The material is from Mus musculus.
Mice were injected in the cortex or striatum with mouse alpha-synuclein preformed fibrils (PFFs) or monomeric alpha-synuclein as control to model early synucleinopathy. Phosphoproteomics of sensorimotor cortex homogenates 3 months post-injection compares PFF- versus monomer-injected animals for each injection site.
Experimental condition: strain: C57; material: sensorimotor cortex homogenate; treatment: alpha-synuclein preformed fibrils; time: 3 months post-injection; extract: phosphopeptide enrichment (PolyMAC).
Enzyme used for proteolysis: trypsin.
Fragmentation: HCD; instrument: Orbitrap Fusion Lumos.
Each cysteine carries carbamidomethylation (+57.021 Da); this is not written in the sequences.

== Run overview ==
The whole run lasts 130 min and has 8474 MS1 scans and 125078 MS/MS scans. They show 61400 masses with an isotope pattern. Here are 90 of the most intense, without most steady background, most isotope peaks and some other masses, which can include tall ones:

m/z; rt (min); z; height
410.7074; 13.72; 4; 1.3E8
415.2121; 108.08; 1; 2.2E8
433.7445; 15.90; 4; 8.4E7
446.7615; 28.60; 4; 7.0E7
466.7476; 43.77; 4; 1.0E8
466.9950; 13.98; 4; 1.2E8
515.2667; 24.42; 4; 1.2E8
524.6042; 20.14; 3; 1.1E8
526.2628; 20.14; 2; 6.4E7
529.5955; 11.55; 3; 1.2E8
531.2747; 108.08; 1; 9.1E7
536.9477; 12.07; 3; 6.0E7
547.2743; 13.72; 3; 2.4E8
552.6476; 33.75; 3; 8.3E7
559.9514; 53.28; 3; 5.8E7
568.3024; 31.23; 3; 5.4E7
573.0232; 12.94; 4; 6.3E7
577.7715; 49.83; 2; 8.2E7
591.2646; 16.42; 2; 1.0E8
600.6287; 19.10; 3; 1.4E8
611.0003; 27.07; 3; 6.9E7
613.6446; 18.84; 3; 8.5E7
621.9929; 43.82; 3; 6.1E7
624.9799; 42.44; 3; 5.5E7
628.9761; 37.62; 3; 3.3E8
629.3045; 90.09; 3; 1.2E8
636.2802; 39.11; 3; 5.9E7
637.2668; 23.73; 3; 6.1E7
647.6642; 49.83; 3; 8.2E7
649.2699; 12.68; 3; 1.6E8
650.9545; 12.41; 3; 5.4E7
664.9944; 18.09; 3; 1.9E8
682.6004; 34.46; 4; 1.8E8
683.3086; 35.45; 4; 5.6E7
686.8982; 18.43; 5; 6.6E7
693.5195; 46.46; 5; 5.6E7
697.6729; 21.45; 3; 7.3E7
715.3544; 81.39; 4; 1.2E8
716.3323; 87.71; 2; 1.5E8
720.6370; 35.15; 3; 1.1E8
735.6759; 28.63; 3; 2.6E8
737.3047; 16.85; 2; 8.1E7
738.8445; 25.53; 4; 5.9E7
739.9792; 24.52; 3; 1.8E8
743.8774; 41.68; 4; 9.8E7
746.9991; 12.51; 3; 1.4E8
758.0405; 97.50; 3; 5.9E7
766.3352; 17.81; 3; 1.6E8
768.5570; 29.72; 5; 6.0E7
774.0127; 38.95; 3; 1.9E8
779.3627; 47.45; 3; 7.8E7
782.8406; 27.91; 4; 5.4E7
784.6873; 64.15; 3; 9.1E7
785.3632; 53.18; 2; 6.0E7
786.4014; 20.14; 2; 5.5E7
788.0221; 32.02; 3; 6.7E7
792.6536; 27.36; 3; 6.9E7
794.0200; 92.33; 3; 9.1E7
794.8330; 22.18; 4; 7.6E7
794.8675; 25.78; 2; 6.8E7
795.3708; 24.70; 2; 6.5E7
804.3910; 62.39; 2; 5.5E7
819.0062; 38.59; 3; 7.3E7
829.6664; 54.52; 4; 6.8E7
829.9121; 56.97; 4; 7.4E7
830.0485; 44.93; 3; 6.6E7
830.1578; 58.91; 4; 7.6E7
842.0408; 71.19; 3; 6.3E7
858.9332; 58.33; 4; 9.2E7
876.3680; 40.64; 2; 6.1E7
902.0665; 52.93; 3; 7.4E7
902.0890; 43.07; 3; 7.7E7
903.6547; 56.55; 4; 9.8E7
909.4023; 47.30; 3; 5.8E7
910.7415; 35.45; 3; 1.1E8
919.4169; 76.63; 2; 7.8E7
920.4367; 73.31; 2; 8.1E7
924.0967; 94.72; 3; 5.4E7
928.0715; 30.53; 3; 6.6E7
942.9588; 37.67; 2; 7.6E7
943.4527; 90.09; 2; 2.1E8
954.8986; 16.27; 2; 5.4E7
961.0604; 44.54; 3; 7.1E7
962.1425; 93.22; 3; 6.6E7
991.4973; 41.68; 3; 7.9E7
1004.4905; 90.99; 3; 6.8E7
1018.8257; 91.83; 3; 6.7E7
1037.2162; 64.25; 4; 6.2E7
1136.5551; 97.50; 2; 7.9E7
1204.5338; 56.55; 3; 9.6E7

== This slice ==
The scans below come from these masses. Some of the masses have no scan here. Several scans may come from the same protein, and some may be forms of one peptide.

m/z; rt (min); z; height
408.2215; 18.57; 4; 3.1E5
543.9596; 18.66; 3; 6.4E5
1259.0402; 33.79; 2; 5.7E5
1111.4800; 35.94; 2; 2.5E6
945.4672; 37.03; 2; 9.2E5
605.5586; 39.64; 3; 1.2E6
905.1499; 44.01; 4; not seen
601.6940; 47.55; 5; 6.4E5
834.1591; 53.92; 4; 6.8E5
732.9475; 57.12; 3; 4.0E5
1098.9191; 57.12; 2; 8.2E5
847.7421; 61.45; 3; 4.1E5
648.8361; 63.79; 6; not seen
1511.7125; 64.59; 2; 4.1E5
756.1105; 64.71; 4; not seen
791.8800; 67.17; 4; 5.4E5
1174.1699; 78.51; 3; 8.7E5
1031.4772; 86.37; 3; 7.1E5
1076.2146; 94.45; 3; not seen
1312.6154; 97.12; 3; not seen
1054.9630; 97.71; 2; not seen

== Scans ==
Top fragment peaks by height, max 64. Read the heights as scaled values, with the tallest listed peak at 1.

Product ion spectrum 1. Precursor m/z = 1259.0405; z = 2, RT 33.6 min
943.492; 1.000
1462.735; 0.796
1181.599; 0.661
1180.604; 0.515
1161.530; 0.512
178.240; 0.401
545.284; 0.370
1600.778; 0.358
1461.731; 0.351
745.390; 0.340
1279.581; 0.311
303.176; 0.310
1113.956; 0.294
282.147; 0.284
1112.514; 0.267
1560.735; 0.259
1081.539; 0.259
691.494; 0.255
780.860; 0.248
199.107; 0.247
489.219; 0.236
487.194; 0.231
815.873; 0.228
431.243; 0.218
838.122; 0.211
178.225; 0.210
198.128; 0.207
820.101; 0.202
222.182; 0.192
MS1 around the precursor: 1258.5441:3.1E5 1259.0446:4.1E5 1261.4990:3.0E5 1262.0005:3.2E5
Possible peptides:
1. AAPTTSSSSS[Phospho]PPSPAS[Phospho]PTSLNQGAR with an M+1 precursor	very weak
2. AAPTTS[Phospho]SSSSPPSPAS[Phospho]PTSLNQGAR with an M+1 precursor	very weak
3. AAPTTSS[Phospho]SSSPPSPAS[Phospho]PTSLNQGAR with an M+1 precursor	very weak
4. AAPTTSSS[Phospho]SSPPSPAS[Phospho]PTSLNQGAR with an M+1 precursor	very weak
Source protein: Sickle tail protein (Skt, A2AQ25), if the peptide is right
Identified fragments for the first candidate: y3+ (303.176), y5+ (545.284), y7+ (745.390), y9+ (943.492), y12-H3PO4+ (1180.604), y12-H3PO4+ 13C (1181.599), y15-H3PO4+ (1461.731), y15-H3PO4+ 13C (1462.735)

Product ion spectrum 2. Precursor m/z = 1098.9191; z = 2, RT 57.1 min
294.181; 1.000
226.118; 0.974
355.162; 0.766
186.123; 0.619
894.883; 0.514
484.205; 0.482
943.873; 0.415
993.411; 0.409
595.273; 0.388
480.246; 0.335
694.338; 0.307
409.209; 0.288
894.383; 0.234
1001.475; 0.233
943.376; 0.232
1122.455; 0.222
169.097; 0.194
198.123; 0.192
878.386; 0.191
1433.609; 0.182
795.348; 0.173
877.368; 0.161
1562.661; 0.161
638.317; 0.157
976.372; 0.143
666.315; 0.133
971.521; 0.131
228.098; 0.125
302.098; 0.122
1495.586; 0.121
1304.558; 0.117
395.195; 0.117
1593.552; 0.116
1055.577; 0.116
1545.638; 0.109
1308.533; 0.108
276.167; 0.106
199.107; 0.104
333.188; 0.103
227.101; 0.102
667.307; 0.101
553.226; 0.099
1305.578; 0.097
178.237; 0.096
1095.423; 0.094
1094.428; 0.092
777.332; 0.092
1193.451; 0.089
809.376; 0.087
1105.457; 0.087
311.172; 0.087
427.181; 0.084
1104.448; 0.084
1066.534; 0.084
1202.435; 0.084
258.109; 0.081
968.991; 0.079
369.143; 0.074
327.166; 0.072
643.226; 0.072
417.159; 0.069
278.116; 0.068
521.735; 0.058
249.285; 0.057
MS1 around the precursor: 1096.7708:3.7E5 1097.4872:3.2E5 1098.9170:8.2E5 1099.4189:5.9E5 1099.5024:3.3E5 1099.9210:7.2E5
Possible peptides:
1. NVPQEES[Phospho]LEDS[Phospho]DVDADFK	very strong
Source protein: Importin subunit alpha-4 (Kpna3, O35344)
Identified fragments: a2+ (186.123), y2+ (294.181), int(DAD) (302.098), b3+ (311.172), int(PQE) (355.162), y3+ (409.209), y4+ (480.246), int(PQEE) (484.205), y5+ (595.273), y6+ (694.338), y7+ (809.376), y8-H3PO4+ (878.386), y16-H3PO4++ (943.376), y16-H3PO4++ 13C (943.873), y8+ (976.372), y9-H3PO4+ (993.411), y10-H3PO4+ (1122.455), y10-H2O+ (1202.435)

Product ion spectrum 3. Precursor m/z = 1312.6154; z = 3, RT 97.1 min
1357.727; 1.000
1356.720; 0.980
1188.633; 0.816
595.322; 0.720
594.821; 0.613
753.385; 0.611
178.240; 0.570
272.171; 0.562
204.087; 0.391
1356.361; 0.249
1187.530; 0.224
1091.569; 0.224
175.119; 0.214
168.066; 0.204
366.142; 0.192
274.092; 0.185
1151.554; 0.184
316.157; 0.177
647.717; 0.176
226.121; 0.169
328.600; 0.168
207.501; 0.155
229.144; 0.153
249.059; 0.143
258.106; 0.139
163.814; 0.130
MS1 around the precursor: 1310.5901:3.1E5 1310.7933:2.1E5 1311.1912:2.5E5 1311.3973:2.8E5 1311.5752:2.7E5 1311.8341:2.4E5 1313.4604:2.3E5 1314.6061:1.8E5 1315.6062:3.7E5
Possible peptides: no confident match

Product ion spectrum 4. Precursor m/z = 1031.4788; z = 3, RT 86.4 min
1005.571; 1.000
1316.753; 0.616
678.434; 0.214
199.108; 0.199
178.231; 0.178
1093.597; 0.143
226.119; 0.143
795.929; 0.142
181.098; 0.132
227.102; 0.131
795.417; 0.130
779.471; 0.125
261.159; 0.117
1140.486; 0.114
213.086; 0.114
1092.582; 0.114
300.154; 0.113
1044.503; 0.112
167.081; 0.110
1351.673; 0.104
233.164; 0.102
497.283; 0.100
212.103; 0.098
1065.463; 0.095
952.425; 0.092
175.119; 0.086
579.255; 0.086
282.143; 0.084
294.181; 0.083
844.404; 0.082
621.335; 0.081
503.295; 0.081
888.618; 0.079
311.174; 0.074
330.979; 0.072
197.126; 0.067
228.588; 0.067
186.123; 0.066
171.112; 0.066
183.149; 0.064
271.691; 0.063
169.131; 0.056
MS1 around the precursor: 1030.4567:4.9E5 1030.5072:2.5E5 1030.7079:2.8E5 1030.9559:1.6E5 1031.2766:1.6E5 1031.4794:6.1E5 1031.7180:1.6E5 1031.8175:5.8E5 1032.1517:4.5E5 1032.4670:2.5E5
Possible peptides:
1. DAIQKQAS[Phospho]EDSNDLT[Phospho]PTLPETPVPLPR	very weak
2. DAIQKQASEDS[Phospho]NDLT[Phospho]PTLPETPVPLPR	very weak
3. DAIQKQAS[Phospho]EDS[Phospho]NDLTPTLPETPVPLPR	very weak
Source protein: Arf-GAP with SH3 domain, ANK repeat and PH domain-containing protein 1 (Asap1, Q9QWY8), if the peptide is right
Identified fragments for the first candidate: int(PV-CO) (169.131), int(PT-CO) (171.112), y1+ (175.119), int(PT-H2O) (181.098), int(PV) (197.126), int(PT) (199.108), int(PE) (227.102), b3-H2O+ (282.143), int(PVP) (294.181), b3+ (300.154), y9++ (503.295), y6+ (678.434), y7+ (779.471), y9+ (1005.571), y12+ (1316.753)

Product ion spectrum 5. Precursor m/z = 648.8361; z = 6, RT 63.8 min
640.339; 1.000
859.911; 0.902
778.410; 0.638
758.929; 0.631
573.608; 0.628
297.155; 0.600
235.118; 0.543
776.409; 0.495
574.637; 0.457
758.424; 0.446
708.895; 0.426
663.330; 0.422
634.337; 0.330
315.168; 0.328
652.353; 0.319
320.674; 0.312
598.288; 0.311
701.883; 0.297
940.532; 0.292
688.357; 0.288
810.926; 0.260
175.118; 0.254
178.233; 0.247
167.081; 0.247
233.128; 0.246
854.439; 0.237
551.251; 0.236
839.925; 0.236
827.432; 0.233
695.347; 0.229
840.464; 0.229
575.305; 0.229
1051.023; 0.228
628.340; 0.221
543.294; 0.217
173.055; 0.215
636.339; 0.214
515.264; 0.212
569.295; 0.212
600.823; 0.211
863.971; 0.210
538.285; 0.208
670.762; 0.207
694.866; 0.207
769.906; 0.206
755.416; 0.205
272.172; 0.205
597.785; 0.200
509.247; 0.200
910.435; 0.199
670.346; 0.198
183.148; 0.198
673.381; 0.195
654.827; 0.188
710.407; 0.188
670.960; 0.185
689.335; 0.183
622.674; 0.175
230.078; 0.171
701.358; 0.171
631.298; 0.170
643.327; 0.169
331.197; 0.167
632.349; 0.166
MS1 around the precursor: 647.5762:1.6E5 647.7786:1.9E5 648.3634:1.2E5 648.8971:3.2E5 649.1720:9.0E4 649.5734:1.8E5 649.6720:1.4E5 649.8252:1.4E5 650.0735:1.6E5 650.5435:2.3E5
Possible peptides:
1. GDGLVAPRPGS[Phospho]VAHPPHVIPNSPPSTPVPHSLPPSPSR	weak
2. GDGLVAPRPGSVAHPPHVIPNS[Phospho]PPSTPVPHSLPPSPSR	very weak
Source protein: Sickle tail protein (Skt, A2AQ25), if the peptide is right
Identified fragments for the first candidate: b2+ (173.055), y1+ (175.118), b3+ (230.078), y6++ (320.674), y5+ (543.294), y6+ (640.339), y15-NH3++ (769.906), y15++ (778.410), y8+ (840.464), b18-H3PO4++ (863.971)

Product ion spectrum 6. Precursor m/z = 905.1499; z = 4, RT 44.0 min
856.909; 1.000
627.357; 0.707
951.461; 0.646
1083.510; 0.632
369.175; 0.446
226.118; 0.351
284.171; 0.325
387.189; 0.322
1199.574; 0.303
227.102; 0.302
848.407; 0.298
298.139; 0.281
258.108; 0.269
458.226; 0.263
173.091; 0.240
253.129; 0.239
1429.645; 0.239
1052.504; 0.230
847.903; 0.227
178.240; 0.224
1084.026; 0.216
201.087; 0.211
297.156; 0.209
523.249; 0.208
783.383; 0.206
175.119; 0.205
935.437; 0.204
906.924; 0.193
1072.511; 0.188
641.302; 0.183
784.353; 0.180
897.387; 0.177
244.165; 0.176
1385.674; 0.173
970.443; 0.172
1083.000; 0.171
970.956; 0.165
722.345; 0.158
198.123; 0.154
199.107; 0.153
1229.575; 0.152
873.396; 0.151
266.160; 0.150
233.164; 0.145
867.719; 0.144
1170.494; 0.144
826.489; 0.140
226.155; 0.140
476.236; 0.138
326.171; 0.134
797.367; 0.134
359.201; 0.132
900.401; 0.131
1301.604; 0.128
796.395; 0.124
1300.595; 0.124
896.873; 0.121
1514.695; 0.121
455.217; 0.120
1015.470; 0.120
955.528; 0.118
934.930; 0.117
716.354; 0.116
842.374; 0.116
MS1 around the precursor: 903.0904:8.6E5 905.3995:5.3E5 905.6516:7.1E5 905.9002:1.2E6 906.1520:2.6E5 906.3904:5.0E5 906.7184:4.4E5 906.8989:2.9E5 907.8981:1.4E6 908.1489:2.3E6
Possible peptides:
1. [Acetyl]-ATTAASSAS[Phospho]EPEVEPQAGPEAEGEEDEAKPAGVQR	weak
2. [Acetyl]-ATTAASS[Phospho]ASEPEVEPQAGPEAEGEEDEAKPAGVQR	very weak
3. [Acetyl]-ATTAAS[Phospho]SASEPEVEPQAGPEAEGEEDEAKPAGVQR	very weak
Source protein: Spliceosome associated factor 3, U4/U6 recycling protein (Sart3, Q9JLI8)
Identified fragments for the first candidate: y1+ (175.119), int(AGP) (226.118), int(AEG) (258.108), int(PQA) (297.156), b3-H2O+ (298.139), int(PEV) (326.171), b4-H2O+ (369.175), b4+ (387.189), b5+ (458.226), y6+ (627.357), y21+++ (722.345), y8+ (826.489), y18++ (934.930), y18++ 13C (935.437), y9+ (955.528), y19++ (970.443), y21++ (1083.000), y25-NH3++ (1301.604), y13+ (1385.674), y14+ (1514.695)

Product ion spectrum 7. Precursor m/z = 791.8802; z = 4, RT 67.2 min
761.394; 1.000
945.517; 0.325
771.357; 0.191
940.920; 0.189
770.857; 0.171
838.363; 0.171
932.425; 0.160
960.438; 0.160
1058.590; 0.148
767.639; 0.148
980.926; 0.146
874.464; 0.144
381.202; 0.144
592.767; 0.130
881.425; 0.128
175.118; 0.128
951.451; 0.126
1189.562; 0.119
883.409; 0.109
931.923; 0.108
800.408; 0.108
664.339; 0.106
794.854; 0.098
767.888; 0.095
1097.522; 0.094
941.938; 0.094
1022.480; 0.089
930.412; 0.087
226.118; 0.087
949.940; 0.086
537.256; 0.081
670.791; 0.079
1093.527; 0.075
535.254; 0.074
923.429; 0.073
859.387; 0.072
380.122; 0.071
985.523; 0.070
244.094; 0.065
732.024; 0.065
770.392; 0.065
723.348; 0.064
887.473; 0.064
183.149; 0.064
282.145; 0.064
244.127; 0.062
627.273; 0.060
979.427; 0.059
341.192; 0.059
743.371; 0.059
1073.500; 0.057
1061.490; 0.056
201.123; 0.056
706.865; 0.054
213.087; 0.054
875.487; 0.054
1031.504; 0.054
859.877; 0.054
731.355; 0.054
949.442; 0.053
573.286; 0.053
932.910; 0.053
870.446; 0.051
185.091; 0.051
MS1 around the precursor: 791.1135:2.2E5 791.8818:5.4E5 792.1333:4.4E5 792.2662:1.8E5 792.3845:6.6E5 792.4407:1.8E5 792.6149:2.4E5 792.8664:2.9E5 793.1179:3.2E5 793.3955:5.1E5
Possible peptides:
1. SPRPQSFCHSS[Phospho]SISPQDKLALPGFSTPR	weak
2. SPRPQSFCHSSS[Phospho]ISPQDKLALPGFSTPR	very weak
3. SPRPQSFCHSSSIS[Phospho]PQDKLALPGFSTPR	very weak
4. SPRPQSFCHS[Phospho]SSISPQDKLALPGFSTPR	very weak
Source protein: Arf-GAP with SH3 domain, ANK repeat and PH domain-containing protein 1 (Asap1, Q9QWY8)
Identified fragments for the first candidate: y1+ (175.118), b2+ (185.091), int(SI) (201.123), int(PQ) (226.118), int(QD) (244.094), int(DK) (244.127), b3+ (341.192), y7++ (381.202), b10++ (592.767), b11-H3PO4++ (627.273), y6+ (664.339), b12-H3PO4++ (670.791), y7-H2O+ (743.371), y7+ (761.394), b14-H3PO4++ (770.857), b14-H3PO4++ 13C (771.357), b7+ (800.408), y8+ (874.464), b16-H3PO4++ (883.409), b17-H3PO4++ (940.920), y9+ (945.517), b8+ (960.438), y19-H3PO4++ (985.523), y10+ (1058.590), b19-H3PO4++ (1061.490)

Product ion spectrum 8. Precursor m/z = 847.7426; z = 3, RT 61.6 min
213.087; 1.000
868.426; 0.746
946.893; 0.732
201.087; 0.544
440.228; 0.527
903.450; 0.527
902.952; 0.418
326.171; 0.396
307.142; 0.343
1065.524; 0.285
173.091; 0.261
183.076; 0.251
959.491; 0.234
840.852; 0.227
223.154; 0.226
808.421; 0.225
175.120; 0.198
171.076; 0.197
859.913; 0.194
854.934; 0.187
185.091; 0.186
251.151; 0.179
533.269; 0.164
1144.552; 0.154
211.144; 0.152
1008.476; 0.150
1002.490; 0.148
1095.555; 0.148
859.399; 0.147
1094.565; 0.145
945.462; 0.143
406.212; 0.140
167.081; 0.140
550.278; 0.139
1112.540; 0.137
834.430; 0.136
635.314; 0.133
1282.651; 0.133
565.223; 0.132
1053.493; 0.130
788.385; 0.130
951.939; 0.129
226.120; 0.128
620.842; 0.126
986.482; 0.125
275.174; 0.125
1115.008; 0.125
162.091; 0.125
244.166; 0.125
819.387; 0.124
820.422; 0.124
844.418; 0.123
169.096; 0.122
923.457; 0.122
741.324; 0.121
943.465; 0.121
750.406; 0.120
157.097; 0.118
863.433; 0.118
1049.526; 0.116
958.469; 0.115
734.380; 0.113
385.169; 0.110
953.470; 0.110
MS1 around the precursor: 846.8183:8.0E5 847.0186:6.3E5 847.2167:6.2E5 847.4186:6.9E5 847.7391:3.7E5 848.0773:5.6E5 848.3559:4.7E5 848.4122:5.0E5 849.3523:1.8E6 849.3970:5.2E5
Possible peptides:
1. EALPDLPS[Phospho]PDADHKLQVQTVCK	strong
Source protein: Centromere/kinetochore protein zw10 homolog (Zw10, O54692)
Identified fragments: a2+ (173.091), b2-H2O+ (183.076), b2+ (201.087), y2+ (307.142), int(LPD) (326.171), y3+ (406.212), y10++ (620.842), y5+ (635.314), y6+ (734.380), y16-H3PO4++ (902.952), y16-H3PO4++ 13C (903.450), y16++ (951.939), y17-H3PO4++ (959.491), y17++ (1008.476), y19-H3PO4++ (1065.524)

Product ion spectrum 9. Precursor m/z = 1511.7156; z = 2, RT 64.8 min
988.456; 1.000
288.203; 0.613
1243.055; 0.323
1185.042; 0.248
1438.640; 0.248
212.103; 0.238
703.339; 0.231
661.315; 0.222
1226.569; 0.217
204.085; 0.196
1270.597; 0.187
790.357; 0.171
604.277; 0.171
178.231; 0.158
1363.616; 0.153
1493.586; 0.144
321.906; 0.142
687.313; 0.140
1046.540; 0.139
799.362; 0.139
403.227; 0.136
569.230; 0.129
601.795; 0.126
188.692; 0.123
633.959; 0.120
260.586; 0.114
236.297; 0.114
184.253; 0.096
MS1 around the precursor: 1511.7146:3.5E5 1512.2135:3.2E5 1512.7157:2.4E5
Possible peptides:
1. LLTPNPGYGTQVGTSPAPTT[Phospho]PTEEEDLR with an M+1 precursor	very weak
2. LLTPNPGYGTQVGTS[Phospho]PAPTTPTEEEDLR with an M+1 precursor	very weak
3. LLT[Phospho]PNPGYGTQVGTSPAPTTPTEEEDLR with an M+1 precursor	very weak
4. LLTPNPGYGTQVGTSPAPT[Phospho]TPTEEEDLR with an M+1 precursor	very weak
Source protein: Mucolipin-1 (Mcoln1, Q99J21), if the peptide is right
Identified fragments for the first candidate: y2+ (288.203), y3+ (403.227), y5+ (661.315), y6+ (790.357), y8+ (988.456)

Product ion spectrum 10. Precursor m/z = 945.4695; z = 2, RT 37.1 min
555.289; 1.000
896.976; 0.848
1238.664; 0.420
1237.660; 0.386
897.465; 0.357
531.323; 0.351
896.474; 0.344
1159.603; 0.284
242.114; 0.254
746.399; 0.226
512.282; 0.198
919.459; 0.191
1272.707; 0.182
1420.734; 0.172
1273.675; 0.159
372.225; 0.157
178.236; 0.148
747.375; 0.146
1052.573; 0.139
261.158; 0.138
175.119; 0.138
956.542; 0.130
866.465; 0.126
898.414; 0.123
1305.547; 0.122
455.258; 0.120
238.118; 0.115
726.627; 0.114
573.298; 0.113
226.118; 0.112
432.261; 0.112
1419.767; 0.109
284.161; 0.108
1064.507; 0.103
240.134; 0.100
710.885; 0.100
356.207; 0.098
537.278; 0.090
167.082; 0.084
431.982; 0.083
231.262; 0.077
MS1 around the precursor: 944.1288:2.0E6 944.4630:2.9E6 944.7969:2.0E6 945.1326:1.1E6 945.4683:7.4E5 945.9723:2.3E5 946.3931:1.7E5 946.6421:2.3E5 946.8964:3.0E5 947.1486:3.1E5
Possible peptides:
1. RTLS[Phospho]DPPSPLPHGPPNK	weak
2. RT[Phospho]LSDPPSPLPHGPPNK	very weak
3. RTLSDPPS[Phospho]PLPHGPPNK	very weak
Source protein: Arf-GAP with SH3 domain, ANK repeat and PH domain-containing protein 1 (Asap1, Q9QWY8)
Identified fragments for the first candidate: y2+ (261.158), y4+ (455.258), y5+ (512.282), b5-H3PO4+ (555.289), y7+ (746.399), precursor-H3PO4++ (896.474), y9+ (956.542), y12+ (1237.660), y12+ 13C (1238.664)

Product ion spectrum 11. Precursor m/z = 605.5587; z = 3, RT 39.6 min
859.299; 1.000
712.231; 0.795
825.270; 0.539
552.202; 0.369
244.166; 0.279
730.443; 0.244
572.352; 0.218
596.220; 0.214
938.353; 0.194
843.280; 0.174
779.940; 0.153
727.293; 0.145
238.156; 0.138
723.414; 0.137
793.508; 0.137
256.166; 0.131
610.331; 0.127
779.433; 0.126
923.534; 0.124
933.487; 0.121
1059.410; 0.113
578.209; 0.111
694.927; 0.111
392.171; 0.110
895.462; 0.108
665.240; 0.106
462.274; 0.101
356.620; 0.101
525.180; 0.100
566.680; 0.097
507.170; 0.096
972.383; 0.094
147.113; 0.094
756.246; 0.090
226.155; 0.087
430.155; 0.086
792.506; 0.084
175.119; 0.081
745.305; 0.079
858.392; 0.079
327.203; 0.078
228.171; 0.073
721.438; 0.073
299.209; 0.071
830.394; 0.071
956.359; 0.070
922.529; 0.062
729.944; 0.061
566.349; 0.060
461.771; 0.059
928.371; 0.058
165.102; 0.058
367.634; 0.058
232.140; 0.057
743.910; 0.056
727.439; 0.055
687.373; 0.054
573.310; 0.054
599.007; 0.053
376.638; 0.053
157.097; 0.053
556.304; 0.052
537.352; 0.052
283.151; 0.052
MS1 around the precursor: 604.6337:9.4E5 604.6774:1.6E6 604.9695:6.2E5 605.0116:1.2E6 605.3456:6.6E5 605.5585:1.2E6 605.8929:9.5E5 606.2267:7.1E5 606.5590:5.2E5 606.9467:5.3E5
Possible peptides:
1. RGS[Phospho]GSACSLFCCCGR	strong
Source protein: Mucolipin-1 (Mcoln1, Q99J21)
Identified fragments: y1+ (175.119), y2+ (232.140), b3-H3PO4+ (283.151), y5++ (356.620), y3+ (392.171), y6++ (430.155), b5-H2O+ (507.170), b5+ (525.180), y4+ (552.202), b6-H2O+ (578.209), b6+ (596.220), y5+ (712.231), b8-H3PO4+ (745.305), b7+ (756.246), b8-H2O+ (825.270), b8+ (843.280), b9-H3PO4+ (858.392), y6+ (859.299), a9+ (928.371), b9-H2O+ (938.353), b9+ (956.359), y7+ (972.383), y8+ (1059.410)

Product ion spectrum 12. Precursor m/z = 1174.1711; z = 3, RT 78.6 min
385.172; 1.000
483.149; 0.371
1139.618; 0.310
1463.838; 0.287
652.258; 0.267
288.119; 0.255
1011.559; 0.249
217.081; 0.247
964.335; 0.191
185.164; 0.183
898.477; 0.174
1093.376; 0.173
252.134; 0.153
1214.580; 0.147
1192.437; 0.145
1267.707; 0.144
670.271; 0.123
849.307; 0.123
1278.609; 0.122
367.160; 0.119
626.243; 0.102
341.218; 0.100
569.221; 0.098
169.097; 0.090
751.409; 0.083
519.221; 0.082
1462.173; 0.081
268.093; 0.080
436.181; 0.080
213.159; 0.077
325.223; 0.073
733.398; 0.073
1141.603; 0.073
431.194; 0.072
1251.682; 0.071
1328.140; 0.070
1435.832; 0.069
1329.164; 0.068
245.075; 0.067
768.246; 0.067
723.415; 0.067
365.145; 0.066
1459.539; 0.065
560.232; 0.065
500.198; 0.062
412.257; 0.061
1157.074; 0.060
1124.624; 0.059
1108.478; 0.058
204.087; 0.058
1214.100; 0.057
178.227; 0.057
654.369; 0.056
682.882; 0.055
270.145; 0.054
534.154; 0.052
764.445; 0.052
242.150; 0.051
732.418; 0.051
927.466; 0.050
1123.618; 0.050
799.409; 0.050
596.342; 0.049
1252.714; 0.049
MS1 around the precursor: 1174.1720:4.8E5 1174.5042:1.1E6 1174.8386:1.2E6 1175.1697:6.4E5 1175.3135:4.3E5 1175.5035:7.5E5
Possible peptides:
1. VIQATTHFLQKPVPGFEECEDEVT[Phospho]SDPAT[Phospho]D	weak
2. VIQATTHFLQKPVPGFEECEDEVTS[Phospho]DPAT[Phospho]D	very weak
Source protein: Protein farnesyltransferase subunit beta (Fntb, Q8K2I1)
Identified fragments for the first candidate: int(PA) (169.097), a2+ (185.164), b2+ (213.159), y2-H3PO4+ (217.081), int(IQ) (242.150), int(ED) (245.075), y3-H3PO4+ (288.119), int(KPV) (325.223), b3+ (341.218), y4-H3PO4+ (385.172), b4+ (412.257), int(PGFE) (431.194), y4+ (483.149), y5-H3PO4+ (500.198), int(PGFEE) (560.232), b6-H2O+ (596.342), b12++ (682.882), b13-H2O++ (723.415), b13++ (732.418), b7-H2O+ (733.398), b7+ (751.409), y7-H3PO4+ (768.246), b8+ (898.477), b9+ (1011.559), b10+ (1139.618), b21++ (1214.100), b11+ (1267.707), b22++ (1278.609), b23++ (1328.140), a13+ (1435.832), b25++ (1462.173), b13+ (1463.838)

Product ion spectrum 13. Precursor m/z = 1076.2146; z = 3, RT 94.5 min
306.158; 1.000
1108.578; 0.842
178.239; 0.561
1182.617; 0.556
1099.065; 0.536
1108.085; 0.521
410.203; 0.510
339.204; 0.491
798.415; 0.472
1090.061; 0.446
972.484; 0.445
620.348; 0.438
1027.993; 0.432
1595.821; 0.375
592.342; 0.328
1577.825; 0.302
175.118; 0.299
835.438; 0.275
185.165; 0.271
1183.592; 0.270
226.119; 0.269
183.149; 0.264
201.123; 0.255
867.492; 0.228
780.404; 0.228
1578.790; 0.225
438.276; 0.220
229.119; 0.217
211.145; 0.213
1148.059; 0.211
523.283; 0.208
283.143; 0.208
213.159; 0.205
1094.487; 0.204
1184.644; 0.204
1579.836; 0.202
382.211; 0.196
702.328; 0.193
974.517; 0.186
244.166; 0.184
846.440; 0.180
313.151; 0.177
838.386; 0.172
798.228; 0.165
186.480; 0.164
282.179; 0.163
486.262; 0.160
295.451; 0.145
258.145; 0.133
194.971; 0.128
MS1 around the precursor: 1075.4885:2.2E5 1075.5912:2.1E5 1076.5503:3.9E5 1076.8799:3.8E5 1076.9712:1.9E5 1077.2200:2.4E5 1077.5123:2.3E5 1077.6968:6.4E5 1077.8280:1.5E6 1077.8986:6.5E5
Possible peptides:
1. VLGSVEFSLPPS[Phospho]QPLPAGTSPIHTSLLDMR	moderate
2. VLGS[Phospho]VEFSLPPSQPLPAGTSPIHTSLLDMR	very weak
3. VLGSVEFS[Phospho]LPPSQPLPAGTSPIHTSLLDMR	very weak
Source protein: Sickle tail protein (Skt, A2AQ25)
Identified fragments for the first candidate: y1+ (175.118), a2+ (185.165), b2+ (213.159), int(PAG) (226.119), int(LGS) (258.145), int(LPA) (282.179), y2+ (306.158), b4-H2O+ (339.204), b5-H2O+ (438.276), y15++ (798.415), y7+ (835.438), y16-NH3++ (846.440), y8+ (972.484), y21-H3PO4++ (1099.065), y21++ (1148.059), y10+ (1182.617), y15-H2O+ (1577.825), y15-NH3+ (1578.790), y15+ (1595.821)

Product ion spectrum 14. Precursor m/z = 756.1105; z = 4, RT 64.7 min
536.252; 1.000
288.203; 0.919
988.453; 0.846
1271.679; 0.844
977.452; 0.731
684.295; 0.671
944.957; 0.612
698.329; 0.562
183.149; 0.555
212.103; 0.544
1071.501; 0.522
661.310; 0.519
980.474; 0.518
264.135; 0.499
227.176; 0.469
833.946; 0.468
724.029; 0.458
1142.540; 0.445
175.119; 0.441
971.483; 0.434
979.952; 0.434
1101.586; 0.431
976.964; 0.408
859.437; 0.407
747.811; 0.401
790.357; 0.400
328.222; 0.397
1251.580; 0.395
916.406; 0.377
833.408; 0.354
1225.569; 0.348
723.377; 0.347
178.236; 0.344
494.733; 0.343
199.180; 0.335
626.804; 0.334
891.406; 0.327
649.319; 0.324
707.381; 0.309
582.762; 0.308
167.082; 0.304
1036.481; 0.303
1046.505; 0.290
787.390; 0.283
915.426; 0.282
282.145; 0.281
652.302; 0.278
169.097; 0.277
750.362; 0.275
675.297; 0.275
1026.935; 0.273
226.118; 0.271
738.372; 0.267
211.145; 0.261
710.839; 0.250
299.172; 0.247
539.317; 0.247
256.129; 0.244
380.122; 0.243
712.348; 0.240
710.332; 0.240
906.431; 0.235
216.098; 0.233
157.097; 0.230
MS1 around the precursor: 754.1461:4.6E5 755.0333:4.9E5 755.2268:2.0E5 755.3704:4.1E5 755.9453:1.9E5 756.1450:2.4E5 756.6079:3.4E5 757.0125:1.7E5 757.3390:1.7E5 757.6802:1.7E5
Possible peptides:
1. LLTPNPGYGTQVGTSPAPTT[Phospho]PTEEEDLR	strong
Source protein: Mucolipin-1 (Mcoln1, Q99J21)
Identified fragments: y1+ (175.119), a2+ (199.180), b2+ (227.176), int(SPA) (256.129), y2+ (288.203), b3+ (328.222), int(PTT[Phospho]) (380.122), y8++ (494.733), y9-H3PO4++ (536.252), b5+ (539.317), y5+ (661.310), y11++ (684.295), y6+ (790.357), y7+ (891.406), y8+ (988.453), y9-H3PO4+ (1071.501)

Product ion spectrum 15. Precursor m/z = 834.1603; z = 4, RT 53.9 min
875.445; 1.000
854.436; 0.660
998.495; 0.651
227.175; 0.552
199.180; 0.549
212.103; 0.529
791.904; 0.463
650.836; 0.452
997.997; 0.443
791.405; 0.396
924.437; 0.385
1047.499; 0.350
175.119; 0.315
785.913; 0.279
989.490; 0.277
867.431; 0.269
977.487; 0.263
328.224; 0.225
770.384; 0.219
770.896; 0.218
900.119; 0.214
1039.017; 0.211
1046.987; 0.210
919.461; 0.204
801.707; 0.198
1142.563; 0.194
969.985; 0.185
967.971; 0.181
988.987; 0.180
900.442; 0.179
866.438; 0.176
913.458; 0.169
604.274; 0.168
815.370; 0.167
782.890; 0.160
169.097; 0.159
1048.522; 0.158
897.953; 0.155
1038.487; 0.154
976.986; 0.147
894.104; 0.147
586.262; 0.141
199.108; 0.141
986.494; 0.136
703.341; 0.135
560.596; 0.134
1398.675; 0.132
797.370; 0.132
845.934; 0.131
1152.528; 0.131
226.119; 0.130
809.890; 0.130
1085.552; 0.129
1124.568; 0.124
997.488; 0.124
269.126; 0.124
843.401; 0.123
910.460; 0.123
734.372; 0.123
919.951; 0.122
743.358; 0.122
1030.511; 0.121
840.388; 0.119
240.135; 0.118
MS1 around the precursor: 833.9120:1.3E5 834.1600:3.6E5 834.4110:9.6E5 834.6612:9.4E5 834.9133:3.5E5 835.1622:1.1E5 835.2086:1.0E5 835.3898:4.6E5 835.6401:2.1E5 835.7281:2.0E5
Relative to scan 14, this peptide measures about 312.20 Da heavier. Recurring here: that scan's b2+, b3+ and y1+. Moved by the same mass, divided by the ion's charge: that scan's y8++ to 650.836 (y10++ here), y11++ to 840.388 (y13++ here).
Possible peptides:
1. LLTPNPGYGTQVGTSPAPTT[Phospho]PTEEEDLRRR	weak
2. LLTPNPGYGTQVGTSPAPT[Phospho]TPTEEEDLRRR	very weak
Source protein: Mucolipin-1 (Mcoln1, Q99J21)
Identified fragments for the first candidate: y1+ (175.119), a2+ (199.180), b2+ (227.175), int(NPG) (269.126), b3+ (328.224), y13+++ (560.596), int(PNPGYG) (586.262), int(PGYGTQ) (604.274), y10++ (650.836), y13-H3PO4++ (791.405), y13-H3PO4++ 13C (791.904), y13++ (840.388), y15-H3PO4++ (875.445), y15++ (924.437), b10-NH3+ (997.488), y18-H3PO4++ (997.997), y18-H3PO4++ 13C (998.495), y18++ (1046.987), b11-H2O+ (1124.568)

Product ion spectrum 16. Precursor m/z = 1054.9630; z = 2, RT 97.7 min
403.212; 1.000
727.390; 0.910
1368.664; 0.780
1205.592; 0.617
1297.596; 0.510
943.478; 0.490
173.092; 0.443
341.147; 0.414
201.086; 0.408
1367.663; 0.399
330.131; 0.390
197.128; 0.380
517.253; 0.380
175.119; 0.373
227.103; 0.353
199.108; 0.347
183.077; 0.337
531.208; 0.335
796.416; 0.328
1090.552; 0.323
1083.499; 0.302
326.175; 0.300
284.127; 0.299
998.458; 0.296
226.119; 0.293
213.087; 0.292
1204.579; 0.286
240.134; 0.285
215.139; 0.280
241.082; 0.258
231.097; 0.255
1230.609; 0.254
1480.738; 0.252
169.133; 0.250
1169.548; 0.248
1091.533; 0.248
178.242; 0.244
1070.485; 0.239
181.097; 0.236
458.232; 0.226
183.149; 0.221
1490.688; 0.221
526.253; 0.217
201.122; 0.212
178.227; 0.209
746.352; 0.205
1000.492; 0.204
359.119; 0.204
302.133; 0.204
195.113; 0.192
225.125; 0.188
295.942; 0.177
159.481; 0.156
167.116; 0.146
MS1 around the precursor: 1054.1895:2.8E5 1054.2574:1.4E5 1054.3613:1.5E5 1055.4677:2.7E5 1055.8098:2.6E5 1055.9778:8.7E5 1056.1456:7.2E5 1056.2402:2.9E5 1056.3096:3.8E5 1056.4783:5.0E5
Possible peptides:
1. ATENDIYNFFS[Phospho]PLNPMR	very strong
Source protein: Heterogeneous nuclear ribonucleoprotein H2 (Hnrnph2, P70333)
Identified fragments: b2+ (173.092), y1+ (175.119), b3-H2O+ (284.127), b3+ (302.133), int(END) (359.119), y3+ (403.212), y4+ (517.253), b5+ (531.208), y6+ (727.390), y7-H3PO4+ (796.416), y8-H3PO4+ (943.478), y9-H3PO4+ (1090.552), y10-H3PO4+ (1204.579), y11-H3PO4+ (1367.663), y12-H3PO4+ (1480.738)

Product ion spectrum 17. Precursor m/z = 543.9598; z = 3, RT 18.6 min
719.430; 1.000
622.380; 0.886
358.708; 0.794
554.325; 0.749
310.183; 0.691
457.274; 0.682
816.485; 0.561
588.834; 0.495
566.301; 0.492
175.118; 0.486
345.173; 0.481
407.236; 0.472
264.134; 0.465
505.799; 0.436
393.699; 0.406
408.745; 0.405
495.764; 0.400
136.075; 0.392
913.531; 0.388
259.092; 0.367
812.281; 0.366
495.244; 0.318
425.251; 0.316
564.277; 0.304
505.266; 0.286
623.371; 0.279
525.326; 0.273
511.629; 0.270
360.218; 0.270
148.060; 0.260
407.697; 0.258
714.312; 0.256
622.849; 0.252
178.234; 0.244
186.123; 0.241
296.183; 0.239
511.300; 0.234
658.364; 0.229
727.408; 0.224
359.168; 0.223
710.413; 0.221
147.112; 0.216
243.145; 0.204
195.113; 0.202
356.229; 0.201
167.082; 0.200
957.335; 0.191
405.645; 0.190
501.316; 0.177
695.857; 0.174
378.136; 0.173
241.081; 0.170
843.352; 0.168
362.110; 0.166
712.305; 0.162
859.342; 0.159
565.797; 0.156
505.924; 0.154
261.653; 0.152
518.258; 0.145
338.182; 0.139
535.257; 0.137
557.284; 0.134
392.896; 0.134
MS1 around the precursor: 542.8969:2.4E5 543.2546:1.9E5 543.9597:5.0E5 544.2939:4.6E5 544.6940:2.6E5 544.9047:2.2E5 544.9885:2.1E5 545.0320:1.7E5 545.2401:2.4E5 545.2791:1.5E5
Possible peptides:
1. IGGKS[Phospho]PPPPPPPPRR	very strong
Source protein: Sickle tail protein (Skt, A2AQ25)
Identified fragments: y1+ (175.118), int(GK) (186.123), int(PP) (195.113), int(GGK) (243.145), b6-H3PO4++ (261.653), b7-H3PO4++ (310.183), b4+ (356.229), b8-H3PO4++ (358.708), b7++ (359.168), y6++ (360.218), int(S[Phospho]PP) (362.110), b9-H3PO4++ (407.236), b8++ (407.697), y7++ (408.745), b5-H3PO4+ (425.251), y8++ (457.274), y9++ (505.799), precursor-H3PO4+++ (511.300), y4+ (525.326), y10++ (554.325), y11-H3PO4++ (588.834), y5+ (622.380), y6+ (719.430), y7+ (816.485), y8+ (913.531)

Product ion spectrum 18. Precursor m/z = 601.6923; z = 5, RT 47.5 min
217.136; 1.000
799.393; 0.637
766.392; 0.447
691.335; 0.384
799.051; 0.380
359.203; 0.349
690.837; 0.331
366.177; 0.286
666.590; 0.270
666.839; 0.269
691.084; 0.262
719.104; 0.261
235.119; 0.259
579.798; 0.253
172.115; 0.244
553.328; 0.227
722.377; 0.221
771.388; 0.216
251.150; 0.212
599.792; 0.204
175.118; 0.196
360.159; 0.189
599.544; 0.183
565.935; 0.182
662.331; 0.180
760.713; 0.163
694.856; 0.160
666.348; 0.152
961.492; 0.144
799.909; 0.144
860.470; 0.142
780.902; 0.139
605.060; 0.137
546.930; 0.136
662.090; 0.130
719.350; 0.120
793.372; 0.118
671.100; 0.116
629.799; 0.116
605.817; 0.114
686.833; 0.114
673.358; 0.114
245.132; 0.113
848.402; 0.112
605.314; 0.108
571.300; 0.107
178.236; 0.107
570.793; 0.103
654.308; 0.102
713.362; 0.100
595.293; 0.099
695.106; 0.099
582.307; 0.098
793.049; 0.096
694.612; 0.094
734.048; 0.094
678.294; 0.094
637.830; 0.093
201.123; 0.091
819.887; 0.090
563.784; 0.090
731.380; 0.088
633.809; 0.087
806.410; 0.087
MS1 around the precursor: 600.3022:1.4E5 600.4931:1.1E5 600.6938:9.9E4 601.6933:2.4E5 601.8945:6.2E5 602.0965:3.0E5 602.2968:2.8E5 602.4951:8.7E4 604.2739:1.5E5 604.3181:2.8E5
Possible peptides:
1. MIDLHPHLNTHGPPHTLQPDRAS[Phospho]PSR	moderate
2. MIDLHPHLNTHGPPHT[Phospho]LQPDRASPSR	very weak
Source protein: Sickle tail protein (Skt, A2AQ25)
Identified fragments for the first candidate: y1+ (175.118), a2+ (217.136), b2+ (245.132), y3+ (359.203), b3+ (360.159), int(DLH) (366.177), y14+++ (546.930), y15+++ (565.935), y11-H3PO4++ (605.314), y11-H3PO4++ 13C (605.817), y11++ (654.308), y13-H3PO4++ (722.377), y21+++ (799.051), y14++ (819.887), y15++ (848.402)

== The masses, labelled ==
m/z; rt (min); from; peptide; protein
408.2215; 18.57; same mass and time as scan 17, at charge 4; IGGKS[Phospho]PPPPPPPPRR; Skt
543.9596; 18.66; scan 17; IGGKS[Phospho]PPPPPPPPRR; Skt
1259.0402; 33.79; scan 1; AAPTTSSSSS[Phospho]PPSPAS[Phospho]PTSLNQGAR with an M+1 precursor (only a guess); Skt, if the peptide is right
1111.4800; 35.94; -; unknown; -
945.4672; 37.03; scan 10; RTLS[Phospho]DPPSPLPHGPPNK (site uncertain); Asap1
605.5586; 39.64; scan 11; RGS[Phospho]GSACSLFCCCGR; Mcoln1
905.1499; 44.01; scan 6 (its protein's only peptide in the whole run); [Acetyl]-ATTAASSAS[Phospho]EPEVEPQAGPEAEGEEDEAKPAGVQR (site uncertain); Sart3 (rests on one peptide)
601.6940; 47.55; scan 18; MIDLHPHLNTHGPPHTLQPDRAS[Phospho]PSR (site uncertain); Skt
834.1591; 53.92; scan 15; LLTPNPGYGTQVGTSPAPTT[Phospho]PTEEEDLRRR (site uncertain); Mcoln1
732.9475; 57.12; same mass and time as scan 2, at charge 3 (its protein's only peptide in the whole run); NVPQEES[Phospho]LEDS[Phospho]DVDADFK; Kpna3 (rests on one peptide)
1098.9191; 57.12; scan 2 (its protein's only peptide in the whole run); NVPQEES[Phospho]LEDS[Phospho]DVDADFK; Kpna3 (rests on one peptide)
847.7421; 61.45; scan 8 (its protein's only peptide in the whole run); EALPDLPS[Phospho]PDADHKLQVQTVCK; Zw10 (rests on one peptide)
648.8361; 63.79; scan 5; GDGLVAPRPGS[Phospho]VAHPPHVIPNSPPSTPVPHSLPPSPSR (uncertain); Skt, if the peptide is right
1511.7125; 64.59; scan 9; LLTPNPGYGTQVGTSPAPTT[Phospho]PTEEEDLR with an M+1 precursor (only a guess); Mcoln1, if the peptide is right
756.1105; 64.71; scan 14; LLTPNPGYGTQVGTSPAPTT[Phospho]PTEEEDLR; Mcoln1
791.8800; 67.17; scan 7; SPRPQSFCHSS[Phospho]SISPQDKLALPGFSTPR (site uncertain); Asap1
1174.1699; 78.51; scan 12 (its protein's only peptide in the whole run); VIQATTHFLQKPVPGFEECEDEVT[Phospho]SDPAT[Phospho]D (site uncertain); Fntb (rests on one peptide)
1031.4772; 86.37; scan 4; DAIQKQAS[Phospho]EDSNDLT[Phospho]PTLPETPVPLPR (only a guess); Asap1, if the peptide is right
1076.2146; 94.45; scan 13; VLGSVEFSLPPS[Phospho]QPLPAGTSPIHTSLLDMR (site uncertain); Skt
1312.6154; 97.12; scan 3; unknown; -
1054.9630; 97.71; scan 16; ATENDIYNFFS[Phospho]PLNPMR; Hnrnph2

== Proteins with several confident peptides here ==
- Scans 7 and 10: 2 peptides of Arf-GAP with SH3 domain, ANK repeat and PH domain-containing protein 1 (Asap1, Q9QWY8). These scans cover residues 748-775 and 851-867 of its 1147 residues. Scan 4 may belong here too.
- Scans 11, 14 and 15: 3 peptides of Mucolipin-1 (Mcoln1, Q99J21). These scans cover residues 15-44 and 555-569 of its 580 residues. Scan 9 may belong here too.
- Scans 13, 17 and 18: 3 peptides of Sickle tail protein (Skt, A2AQ25). These scans cover residues 483-508, 621-650 and 1045-1059 of its 1946 residues. Scans 1 and 5 may belong here too.